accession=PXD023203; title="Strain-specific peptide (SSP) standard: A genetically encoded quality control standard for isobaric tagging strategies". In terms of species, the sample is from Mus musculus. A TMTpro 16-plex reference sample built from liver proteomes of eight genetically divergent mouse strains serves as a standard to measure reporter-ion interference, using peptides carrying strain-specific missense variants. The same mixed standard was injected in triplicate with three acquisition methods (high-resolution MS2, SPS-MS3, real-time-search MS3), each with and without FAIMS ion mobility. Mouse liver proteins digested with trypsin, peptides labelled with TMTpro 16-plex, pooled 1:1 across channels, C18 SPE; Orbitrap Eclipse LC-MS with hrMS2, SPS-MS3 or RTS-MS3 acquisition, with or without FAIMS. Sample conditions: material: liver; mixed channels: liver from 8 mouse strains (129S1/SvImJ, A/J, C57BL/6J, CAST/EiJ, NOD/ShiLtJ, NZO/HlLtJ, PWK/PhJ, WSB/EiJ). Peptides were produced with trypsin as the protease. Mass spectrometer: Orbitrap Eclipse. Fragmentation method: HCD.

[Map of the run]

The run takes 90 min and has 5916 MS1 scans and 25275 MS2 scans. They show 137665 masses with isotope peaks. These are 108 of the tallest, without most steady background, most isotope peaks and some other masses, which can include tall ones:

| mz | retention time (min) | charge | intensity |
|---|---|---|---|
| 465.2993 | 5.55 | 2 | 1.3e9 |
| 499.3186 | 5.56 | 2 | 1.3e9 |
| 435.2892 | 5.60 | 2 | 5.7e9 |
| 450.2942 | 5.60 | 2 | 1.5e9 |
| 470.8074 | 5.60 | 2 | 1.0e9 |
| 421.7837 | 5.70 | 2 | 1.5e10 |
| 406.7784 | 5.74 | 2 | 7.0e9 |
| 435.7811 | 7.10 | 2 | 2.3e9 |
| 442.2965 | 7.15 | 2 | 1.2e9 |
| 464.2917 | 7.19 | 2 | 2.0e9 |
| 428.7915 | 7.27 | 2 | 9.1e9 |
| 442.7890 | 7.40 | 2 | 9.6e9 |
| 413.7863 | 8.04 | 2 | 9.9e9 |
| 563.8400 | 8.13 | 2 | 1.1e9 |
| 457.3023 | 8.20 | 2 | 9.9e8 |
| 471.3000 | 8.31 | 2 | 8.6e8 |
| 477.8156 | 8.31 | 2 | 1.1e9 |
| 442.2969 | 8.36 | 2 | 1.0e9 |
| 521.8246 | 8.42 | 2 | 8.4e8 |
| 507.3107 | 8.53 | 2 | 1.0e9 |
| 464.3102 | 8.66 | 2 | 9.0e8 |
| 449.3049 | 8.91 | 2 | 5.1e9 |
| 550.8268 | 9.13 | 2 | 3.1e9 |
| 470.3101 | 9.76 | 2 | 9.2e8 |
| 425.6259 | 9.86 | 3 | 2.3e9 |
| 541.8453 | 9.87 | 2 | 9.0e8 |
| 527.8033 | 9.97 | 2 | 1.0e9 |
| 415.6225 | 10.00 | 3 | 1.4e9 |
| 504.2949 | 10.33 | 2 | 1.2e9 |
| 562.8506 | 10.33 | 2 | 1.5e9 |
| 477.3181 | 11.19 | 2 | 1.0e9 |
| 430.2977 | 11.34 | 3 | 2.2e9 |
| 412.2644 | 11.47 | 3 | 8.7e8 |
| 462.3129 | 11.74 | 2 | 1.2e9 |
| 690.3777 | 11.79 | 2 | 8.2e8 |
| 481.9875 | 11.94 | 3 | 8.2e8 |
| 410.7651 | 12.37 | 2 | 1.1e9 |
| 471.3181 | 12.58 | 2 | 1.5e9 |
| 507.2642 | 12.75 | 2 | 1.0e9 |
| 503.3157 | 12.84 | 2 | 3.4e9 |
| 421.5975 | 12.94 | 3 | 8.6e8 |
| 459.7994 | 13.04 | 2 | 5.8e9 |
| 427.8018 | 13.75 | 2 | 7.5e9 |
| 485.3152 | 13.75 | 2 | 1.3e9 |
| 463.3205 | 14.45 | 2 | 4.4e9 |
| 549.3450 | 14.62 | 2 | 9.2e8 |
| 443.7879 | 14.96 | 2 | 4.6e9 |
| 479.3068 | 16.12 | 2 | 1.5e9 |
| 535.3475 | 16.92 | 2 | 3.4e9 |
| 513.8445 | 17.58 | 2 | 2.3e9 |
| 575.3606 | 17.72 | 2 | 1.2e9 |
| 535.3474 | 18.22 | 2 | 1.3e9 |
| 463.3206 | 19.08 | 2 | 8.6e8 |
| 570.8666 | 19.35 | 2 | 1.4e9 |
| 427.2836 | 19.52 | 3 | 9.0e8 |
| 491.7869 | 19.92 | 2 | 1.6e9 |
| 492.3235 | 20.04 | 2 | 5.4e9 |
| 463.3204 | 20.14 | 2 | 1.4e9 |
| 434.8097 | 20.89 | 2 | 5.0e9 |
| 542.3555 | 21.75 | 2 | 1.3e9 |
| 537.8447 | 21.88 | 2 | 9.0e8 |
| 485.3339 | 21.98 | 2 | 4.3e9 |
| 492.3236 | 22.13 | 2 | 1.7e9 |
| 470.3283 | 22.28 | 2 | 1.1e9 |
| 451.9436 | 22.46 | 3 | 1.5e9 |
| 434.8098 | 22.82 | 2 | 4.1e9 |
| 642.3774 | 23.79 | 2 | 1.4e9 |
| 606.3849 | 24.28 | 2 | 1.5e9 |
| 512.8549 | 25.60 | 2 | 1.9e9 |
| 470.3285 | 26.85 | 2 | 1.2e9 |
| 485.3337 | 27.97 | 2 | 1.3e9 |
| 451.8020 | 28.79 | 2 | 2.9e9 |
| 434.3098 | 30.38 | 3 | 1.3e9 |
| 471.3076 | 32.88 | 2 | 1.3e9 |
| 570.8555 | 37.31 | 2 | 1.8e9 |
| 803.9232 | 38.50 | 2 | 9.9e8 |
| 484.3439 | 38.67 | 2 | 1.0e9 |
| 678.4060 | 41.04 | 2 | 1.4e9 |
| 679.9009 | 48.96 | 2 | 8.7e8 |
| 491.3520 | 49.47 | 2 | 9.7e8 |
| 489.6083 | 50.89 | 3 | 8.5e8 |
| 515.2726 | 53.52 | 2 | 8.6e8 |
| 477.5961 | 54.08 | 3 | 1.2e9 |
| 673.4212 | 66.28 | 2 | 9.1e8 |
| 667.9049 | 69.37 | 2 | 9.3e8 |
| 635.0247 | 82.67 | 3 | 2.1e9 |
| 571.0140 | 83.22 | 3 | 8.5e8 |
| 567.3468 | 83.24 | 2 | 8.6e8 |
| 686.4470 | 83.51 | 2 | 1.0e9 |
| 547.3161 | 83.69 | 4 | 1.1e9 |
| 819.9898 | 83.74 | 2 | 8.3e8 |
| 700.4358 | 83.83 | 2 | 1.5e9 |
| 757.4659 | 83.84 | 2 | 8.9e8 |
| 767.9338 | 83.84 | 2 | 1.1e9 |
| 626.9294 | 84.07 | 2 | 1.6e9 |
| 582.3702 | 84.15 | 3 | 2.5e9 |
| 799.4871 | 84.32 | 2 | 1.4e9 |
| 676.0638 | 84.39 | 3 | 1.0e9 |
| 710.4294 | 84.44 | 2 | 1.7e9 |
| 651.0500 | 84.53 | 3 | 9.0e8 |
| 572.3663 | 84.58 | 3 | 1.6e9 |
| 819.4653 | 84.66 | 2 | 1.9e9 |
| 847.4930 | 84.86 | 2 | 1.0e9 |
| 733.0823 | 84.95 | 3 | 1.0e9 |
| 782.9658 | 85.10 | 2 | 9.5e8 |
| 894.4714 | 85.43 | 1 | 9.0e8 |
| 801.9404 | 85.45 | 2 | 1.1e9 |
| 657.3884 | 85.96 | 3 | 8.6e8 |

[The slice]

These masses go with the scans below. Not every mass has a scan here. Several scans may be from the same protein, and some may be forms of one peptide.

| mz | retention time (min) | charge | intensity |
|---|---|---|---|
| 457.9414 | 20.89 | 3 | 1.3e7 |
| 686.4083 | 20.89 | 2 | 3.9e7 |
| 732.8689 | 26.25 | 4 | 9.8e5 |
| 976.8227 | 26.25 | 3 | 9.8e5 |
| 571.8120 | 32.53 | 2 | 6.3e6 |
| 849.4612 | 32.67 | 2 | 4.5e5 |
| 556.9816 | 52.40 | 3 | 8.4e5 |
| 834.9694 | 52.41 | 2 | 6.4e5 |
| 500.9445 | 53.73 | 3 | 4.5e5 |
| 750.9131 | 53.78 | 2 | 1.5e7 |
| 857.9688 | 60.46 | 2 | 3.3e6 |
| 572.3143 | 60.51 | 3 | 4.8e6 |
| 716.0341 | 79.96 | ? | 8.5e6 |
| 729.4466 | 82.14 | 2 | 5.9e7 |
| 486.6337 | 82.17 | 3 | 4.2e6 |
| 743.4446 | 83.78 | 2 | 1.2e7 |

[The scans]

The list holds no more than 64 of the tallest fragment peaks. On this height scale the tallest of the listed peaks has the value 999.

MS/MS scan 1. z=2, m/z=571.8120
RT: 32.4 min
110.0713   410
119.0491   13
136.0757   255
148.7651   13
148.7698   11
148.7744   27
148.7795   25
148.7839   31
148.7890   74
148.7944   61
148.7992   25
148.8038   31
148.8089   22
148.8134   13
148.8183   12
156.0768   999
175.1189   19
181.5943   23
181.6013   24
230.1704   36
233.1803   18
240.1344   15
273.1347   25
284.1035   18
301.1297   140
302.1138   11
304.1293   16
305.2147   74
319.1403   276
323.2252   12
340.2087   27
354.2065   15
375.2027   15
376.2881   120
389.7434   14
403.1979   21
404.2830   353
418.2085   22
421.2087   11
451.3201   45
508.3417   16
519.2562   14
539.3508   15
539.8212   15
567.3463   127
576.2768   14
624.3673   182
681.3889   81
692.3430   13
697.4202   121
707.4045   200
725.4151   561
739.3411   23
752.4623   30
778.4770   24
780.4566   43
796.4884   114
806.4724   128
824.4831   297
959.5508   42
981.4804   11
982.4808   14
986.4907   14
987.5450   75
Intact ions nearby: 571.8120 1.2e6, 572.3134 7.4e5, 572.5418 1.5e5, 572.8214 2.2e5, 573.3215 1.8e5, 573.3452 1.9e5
Putative peptide: [+304.2071]-VYGTVYH
Confidence: 0.99
Source protein: Glycine N-acyltransferase (Glyat, Q91XE0)
Matched peaks: {"110.0713": "H immonium", "136.0757": "Y immonium", "156.0768": "y1", "301.1297": "y2-H2O", "305.2147": "cleaved tag", "319.1403": "y2", "376.2881": "a1", "404.2830": "b1", "418.2085": "y3", "421.2087": "internal YGTV", "519.2562": "y4", "539.3508": "a2", "567.3463": "b2", "576.2768": "y5", "624.3673": "b3", "697.4202": "a4", "707.4045": "b4-H2O", "725.4151": "b4", "739.3411": "y6", "796.4884": "a5", "806.4724": "b5-H2O", "824.4831": "b5", "959.5508": "a6", "987.5450": "b6"}

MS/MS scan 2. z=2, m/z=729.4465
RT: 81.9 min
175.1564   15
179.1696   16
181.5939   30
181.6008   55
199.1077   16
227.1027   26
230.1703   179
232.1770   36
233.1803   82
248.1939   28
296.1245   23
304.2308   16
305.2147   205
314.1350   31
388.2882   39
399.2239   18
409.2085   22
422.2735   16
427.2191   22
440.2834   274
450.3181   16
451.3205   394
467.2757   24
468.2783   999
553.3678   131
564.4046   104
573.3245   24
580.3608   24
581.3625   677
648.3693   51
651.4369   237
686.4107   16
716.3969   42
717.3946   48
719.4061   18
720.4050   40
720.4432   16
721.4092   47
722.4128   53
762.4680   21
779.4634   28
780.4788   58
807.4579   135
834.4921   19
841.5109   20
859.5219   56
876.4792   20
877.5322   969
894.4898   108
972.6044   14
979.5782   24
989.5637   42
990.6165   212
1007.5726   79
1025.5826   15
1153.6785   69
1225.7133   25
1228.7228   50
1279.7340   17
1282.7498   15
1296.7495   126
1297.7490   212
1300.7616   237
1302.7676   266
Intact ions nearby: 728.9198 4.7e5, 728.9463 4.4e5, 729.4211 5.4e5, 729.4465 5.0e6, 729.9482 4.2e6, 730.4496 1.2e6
Putative peptide: [+304.2071]-YLPESLK[+304.2071]
Confidence: 0.99
Source protein: Glycine N-acyltransferase (Glyat, Q91XE0) (or a close relative)
Matched peaks: {"199.1077": "internal PE-CO", "227.1027": "internal PE", "296.1245": "internal PES-H2O", "305.2147": "cleaved tag", "314.1350": "internal PES", "427.2191": "internal LPES", "440.2834": "a1", "451.3205": "y1", "468.2783": "b1", "553.3678": "a2", "564.4046": "y2", "581.3625": "b2", "651.4369": "y3", "720.4432": "parent-H2O 2+", "762.4680": "y4-H2O", "779.4634": "a4", "780.4788": "y4", "807.4579": "b4", "859.5219": "y5-H2O", "876.4792": "b5-H2O", "877.5322": "y5", "894.4898": "b5", "972.6044": "y6-H2O", "979.5782": "a6", "989.5637": "b6-H2O", "990.6165": "y6", "1007.5726": "b6"}

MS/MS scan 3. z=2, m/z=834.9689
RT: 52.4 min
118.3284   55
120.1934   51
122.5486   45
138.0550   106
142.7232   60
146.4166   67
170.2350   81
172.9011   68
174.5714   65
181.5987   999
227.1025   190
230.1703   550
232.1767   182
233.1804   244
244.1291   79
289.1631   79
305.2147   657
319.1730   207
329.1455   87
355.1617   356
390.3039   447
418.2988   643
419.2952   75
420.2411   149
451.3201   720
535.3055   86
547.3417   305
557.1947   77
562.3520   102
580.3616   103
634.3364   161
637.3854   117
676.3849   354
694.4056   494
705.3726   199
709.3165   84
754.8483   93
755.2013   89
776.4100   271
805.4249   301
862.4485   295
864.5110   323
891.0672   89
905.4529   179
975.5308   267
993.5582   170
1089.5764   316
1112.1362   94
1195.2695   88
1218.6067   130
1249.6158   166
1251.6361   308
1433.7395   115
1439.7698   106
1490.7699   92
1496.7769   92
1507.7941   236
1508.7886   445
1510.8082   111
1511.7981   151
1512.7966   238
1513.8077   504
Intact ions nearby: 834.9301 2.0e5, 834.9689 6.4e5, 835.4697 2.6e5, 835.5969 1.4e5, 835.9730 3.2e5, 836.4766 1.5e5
Putative peptide: [+304.2071]-IEEEGLNEK[+304.2071]
Confidence: 0.99
Source protein: High mobility group nucleosome-binding domain-containing protein 5 (Hmgn5, Q9JL35)
Matched peaks: {"305.2147": "cleaved tag", "390.3039": "a1", "418.2988": "b1", "419.2952": "b1 iso1", "451.3201": "y1", "547.3417": "b2", "562.3520": "y2-H2O", "580.3616": "y2", "676.3849": "b3", "694.4056": "y3", "805.4249": "b4", "862.4485": "b5", "864.5110": "y5", "975.5308": "b6", "993.5582": "y6", "1089.5764": "b7", "1218.6067": "b8", "1251.6361": "y8"}

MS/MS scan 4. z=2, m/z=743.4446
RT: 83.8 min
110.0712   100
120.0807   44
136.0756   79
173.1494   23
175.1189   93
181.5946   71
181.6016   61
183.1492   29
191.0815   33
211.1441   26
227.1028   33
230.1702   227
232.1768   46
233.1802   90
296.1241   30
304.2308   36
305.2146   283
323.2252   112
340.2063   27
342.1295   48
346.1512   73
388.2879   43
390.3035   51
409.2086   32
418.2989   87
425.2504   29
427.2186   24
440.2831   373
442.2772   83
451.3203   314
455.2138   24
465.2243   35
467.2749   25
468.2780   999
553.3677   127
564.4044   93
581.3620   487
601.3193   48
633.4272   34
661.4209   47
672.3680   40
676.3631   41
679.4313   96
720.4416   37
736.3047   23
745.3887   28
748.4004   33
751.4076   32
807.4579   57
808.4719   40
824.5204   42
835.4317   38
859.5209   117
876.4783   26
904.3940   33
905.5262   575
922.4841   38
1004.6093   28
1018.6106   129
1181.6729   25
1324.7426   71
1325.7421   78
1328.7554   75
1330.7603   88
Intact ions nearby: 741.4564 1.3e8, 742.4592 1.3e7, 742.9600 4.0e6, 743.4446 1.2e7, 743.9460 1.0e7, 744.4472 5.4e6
Relative to scan 2, the neutral mass is about 28.00 Da heavier. Shared peaks include that scan's b1, b2, b4, y1 and y2. Moved by the same mass: that scan's b5 to 922.4841, y3 to 679.4313, y4 to 808.4719, y5 to 905.5262, y6 to 1018.6106.
Putative peptide: [+304.2071]-YLPES[+27.9949]LK[+304.2071]
Confidence: 0.90
Source protein: Glycine N-acyltransferase (Glyat, Q91XE0) (or a close relative)
Matched peaks: {"136.0756": "Y immonium", "183.1492": "internal LP-CO", "211.1441": "internal LP", "227.1028": "internal PE", "305.2146": "cleaved tag", "342.1295": "internal PES[+27.9949]", "440.2831": "a1", "451.3203": "y1", "455.2138": "internal LPES[+27.9949]", "468.2780": "b1", "553.3677": "a2", "564.4044": "y2", "581.3620": "b2", "661.4209": "y3-H2O", "679.4313": "y3", "807.4579": "b4", "808.4719": "y4", "905.5262": "y5", "922.4841": "b5", "1018.6106": "y6"}

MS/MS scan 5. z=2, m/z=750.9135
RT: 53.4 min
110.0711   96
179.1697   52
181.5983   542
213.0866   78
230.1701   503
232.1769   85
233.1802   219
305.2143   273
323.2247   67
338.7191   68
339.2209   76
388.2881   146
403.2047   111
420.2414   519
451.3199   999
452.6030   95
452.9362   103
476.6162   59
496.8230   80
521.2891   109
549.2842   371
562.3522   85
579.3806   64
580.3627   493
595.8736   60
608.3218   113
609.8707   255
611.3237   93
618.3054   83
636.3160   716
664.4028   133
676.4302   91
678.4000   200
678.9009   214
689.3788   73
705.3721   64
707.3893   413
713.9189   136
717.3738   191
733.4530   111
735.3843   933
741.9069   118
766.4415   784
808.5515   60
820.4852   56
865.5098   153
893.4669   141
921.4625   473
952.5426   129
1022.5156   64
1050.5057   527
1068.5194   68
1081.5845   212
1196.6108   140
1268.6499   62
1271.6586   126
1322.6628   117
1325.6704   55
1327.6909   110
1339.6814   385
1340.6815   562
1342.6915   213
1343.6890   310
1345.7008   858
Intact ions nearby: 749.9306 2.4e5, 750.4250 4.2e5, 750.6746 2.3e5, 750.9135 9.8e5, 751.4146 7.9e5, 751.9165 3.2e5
Putative peptide: [+304.2071]-DESVWEK[+304.2071]
Confidence: 0.99
Source protein: Cytochrome P450 2D9 (Cyp2d9, P11714)
Matched peaks: {"305.2143": "cleaved tag", "420.2414": "b1", "451.3199": "y1", "521.2891": "a2", "549.2842": "b2", "562.3522": "y2-H2O", "580.3627": "y2", "608.3218": "a3", "618.3054": "b3-H2O", "636.3160": "b3", "707.3893": "a4", "717.3738": "b4-H2O", "735.3843": "b4", "741.9069": "parent-H2O 2+", "766.4415": "y3", "865.5098": "y4", "893.4669": "a5", "921.4625": "b5", "952.5426": "y5", "1022.5156": "a6", "1050.5057": "b6", "1081.5845": "y6"}

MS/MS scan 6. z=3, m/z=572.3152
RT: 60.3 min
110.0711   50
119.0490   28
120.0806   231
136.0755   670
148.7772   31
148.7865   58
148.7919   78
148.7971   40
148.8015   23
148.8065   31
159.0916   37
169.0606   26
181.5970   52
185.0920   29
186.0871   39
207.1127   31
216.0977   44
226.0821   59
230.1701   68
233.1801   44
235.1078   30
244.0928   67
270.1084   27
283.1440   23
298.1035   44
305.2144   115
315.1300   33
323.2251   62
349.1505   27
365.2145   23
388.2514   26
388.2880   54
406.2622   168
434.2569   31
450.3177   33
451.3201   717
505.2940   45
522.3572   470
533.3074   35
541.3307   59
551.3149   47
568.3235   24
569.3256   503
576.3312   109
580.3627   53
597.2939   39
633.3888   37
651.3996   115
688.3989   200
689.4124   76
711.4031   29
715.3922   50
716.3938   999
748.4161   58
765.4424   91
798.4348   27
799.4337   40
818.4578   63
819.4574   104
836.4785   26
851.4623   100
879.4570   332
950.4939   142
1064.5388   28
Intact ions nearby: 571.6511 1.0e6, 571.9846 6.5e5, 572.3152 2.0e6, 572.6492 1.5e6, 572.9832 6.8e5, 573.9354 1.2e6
Putative peptide: [+304.2071]-TYFYANEAK[+304.2071]
Confidence: 0.99
Source protein: Proline dehydrogenase 1, mitochondrial (Prodh, Q9WU79)
Matched peaks: {"120.0806": "F immonium", "136.0755": "Y immonium", "186.0871": "internal AN", "207.1127": "internal YA-CO", "216.0977": "internal NE-CO", "226.0821": "internal NE-H2O", "235.1078": "internal YA", "244.0928": "internal NE", "305.2144": "cleaved tag", "315.1300": "internal ANE", "349.1505": "internal YAN", "406.2622": "b1", "451.3201": "y1", "522.3572": "y2", "541.3307": "a2", "551.3149": "b2-H2O", "569.3256": "b2", "633.3888": "y3-H2O", "651.3996": "y3", "688.3989": "a3", "689.4124": "a3 iso1", "716.3938": "b3", "748.4161": "y4-NH3", "765.4424": "y4", "819.4574": "y5-NH3", "836.4785": "y5", "851.4623": "a4", "879.4570": "b4", "950.4939": "b5", "1064.5388": "b6"}

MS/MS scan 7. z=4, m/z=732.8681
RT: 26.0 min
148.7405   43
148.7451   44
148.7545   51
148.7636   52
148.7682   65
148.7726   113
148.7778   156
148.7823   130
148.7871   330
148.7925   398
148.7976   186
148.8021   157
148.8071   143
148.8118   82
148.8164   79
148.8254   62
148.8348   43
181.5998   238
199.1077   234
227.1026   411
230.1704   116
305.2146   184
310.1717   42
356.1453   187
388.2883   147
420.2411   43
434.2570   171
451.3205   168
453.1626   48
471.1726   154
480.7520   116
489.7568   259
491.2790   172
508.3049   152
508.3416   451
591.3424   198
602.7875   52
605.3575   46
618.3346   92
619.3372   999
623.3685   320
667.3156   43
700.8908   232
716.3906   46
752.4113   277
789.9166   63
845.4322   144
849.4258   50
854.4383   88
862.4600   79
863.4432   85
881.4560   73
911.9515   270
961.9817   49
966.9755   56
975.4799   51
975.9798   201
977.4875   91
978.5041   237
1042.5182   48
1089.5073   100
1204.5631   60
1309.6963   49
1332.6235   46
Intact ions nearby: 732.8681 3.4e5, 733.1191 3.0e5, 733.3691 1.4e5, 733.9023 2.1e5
Putative peptide: [+304.2071]-EGQPEEDGK[+304.2071]EDQPEEDGK[+304.2071]
Confidence: 0.99
Source protein: High mobility group nucleosome-binding domain-containing protein 5 (Hmgn5, Q9JL35)
Matched peaks: {"199.1077": "internal PE-CO", "227.1026": "internal PE", "305.2146": "cleaved tag", "356.1453": "internal PEE", "434.2570": "b1", "451.3205": "y1", "471.1726": "internal PEED", "480.7520": "y6-H2O 2+", "489.7568": "y6 2+", "491.2790": "b2", "508.3416": "y2", "591.3424": "a3", "602.7875": "y8-NH3 2+", "605.3575": "y3-H2O", "619.3372": "b3", "623.3685": "y3", "716.3906": "b4", "752.4113": "y4", "789.9166": "b9 2+", "845.4322": "b5", "854.4383": "b10 2+", "863.4432": "y5-H2O", "881.4560": "y5", "911.9515": "b11 2+", "966.9755": "b12-H2O 2+", "975.9798": "b12 2+", "978.5041": "y6", "1042.5182": "y13 2+", "1089.5073": "b7", "1204.5631": "y8-NH3", "1332.6235": "y9-H2O"}

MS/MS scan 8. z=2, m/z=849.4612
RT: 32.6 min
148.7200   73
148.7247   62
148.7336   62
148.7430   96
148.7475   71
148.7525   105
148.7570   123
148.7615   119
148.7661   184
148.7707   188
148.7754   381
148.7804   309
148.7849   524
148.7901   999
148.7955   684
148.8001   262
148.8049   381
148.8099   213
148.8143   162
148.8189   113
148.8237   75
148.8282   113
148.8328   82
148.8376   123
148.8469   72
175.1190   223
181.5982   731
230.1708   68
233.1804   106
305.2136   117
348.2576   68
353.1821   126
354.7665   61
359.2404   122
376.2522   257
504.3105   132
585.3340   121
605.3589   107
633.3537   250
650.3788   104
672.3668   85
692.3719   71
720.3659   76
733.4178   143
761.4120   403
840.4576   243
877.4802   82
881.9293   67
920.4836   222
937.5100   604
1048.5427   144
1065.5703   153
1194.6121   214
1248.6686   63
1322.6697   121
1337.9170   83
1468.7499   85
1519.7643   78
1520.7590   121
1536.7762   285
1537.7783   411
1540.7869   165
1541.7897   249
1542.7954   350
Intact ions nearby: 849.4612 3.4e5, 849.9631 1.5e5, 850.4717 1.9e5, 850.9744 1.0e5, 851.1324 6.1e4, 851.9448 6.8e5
Putative peptide: [+304.2071]-AQEQPPASPEALR
Confidence: 0.99
Source protein: Proline dehydrogenase 1, mitochondrial (Prodh, Q9WU79)
Matched peaks: {"175.1190": "y1", "305.2136": "cleaved tag", "348.2576": "a1", "353.1821": "internal PPAS", "359.2404": "y3", "376.2522": "b1", "504.3105": "b2", "585.3340": "y5", "605.3589": "a3", "633.3537": "b3", "672.3668": "y6", "733.4178": "a4", "761.4120": "b4", "840.4576": "y8", "920.4836": "y9-NH3", "937.5100": "y9", "1048.5427": "y10-NH3", "1065.5703": "y10", "1194.6121": "y11", "1322.6697": "y12"}

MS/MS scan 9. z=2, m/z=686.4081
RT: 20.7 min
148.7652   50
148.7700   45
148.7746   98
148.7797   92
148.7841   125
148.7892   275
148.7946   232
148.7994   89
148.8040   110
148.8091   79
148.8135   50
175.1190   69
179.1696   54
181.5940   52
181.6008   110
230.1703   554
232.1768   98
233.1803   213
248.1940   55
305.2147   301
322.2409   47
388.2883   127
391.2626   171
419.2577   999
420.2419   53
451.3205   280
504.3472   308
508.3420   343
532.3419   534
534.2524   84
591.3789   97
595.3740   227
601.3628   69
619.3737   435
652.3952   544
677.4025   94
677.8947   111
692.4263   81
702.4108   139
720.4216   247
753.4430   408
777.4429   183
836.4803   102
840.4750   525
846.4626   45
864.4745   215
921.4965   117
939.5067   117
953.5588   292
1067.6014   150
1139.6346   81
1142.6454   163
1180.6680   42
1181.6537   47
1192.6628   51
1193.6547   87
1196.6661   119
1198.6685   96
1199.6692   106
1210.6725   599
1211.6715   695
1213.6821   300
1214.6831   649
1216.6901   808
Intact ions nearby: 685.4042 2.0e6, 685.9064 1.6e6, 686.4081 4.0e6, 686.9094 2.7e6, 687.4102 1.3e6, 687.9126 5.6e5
Putative peptide: [+304.2071]-NLSTGSGK[+304.2071]
Confidence: 0.99
Source protein: Glycine N-acyltransferase (Glyat, Q91XE0)
Matched peaks: {"305.2147": "cleaved tag", "391.2626": "a1", "419.2577": "b1", "451.3205": "y1", "504.3472": "a2", "508.3420": "y2", "532.3419": "b2", "591.3789": "a3", "595.3740": "y3", "601.3628": "b3-H2O", "619.3737": "b3", "652.3952": "y4", "677.4025": "parent-H2O 2+", "677.8947": "parent-NH3 2+", "692.4263": "a4", "702.4108": "b4-H2O", "720.4216": "b4", "753.4430": "y5", "777.4429": "b5", "836.4803": "a6", "840.4750": "y6", "846.4626": "b6-H2O", "864.4745": "b6", "921.4965": "b7", "953.5588": "y7"}

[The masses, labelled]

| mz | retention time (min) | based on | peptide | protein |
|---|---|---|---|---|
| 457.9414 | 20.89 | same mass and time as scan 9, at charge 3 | [+304.2071]-NLSTGSGK[+304.2071] | Glyat |
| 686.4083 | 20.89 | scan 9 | [+304.2071]-NLSTGSGK[+304.2071] | Glyat |
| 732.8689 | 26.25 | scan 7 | [+304.2071]-EGQPEEDGK[+304.2071]EDQPEEDGK[+304.2071] | Hmgn5 |
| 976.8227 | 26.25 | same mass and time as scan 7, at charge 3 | [+304.2071]-EGQPEEDGK[+304.2071]EDQPEEDGK[+304.2071] | Hmgn5 |
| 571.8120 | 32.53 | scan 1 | [+304.2071]-VYGTVYH | Glyat |
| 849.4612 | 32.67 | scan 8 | [+304.2071]-AQEQPPASPEALR | Prodh |
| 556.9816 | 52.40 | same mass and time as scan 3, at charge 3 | [+304.2071]-IEEEGLNEK[+304.2071] | Hmgn5 |
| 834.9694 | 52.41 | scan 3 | [+304.2071]-IEEEGLNEK[+304.2071] | Hmgn5 |
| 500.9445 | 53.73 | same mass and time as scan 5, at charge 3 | [+304.2071]-DESVWEK[+304.2071] | Cyp2d9 |
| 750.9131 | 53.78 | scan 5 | [+304.2071]-DESVWEK[+304.2071] | Cyp2d9 |
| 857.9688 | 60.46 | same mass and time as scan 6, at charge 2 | [+304.2071]-TYFYANEAK[+304.2071] | Prodh |
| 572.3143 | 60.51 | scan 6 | [+304.2071]-TYFYANEAK[+304.2071] | Prodh |
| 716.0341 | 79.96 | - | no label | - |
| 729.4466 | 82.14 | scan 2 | [+304.2071]-YLPESLK[+304.2071] | Glyat (or a close relative) |
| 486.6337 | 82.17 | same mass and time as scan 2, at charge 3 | [+304.2071]-YLPESLK[+304.2071] | Glyat (or a close relative) |
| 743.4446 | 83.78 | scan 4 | [+304.2071]-YLPES[+27.9949]LK[+304.2071] | Glyat (or a close relative) |

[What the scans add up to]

- Scans 1, 2, 4 and 9: 3 peptides of Glycine N-acyltransferase (Glyat, Q91XE0). These scans cover residues 21-34 and 152-159 of its 296 residues. 1 of the peptides could also come from a close relative.
- Scans 3 and 7: 2 peptides of High mobility group nucleosome-binding domain-containing protein 5 (Hmgn5, Q9JL35). These scans cover residues 153-161 and 309-326 of its 406 residues.
- Scans 6 and 8: 2 peptides of Proline dehydrogenase 1, mitochondrial (Prodh, Q9WU79). These scans cover residues 25-37 and 198-206 of its 599 residues.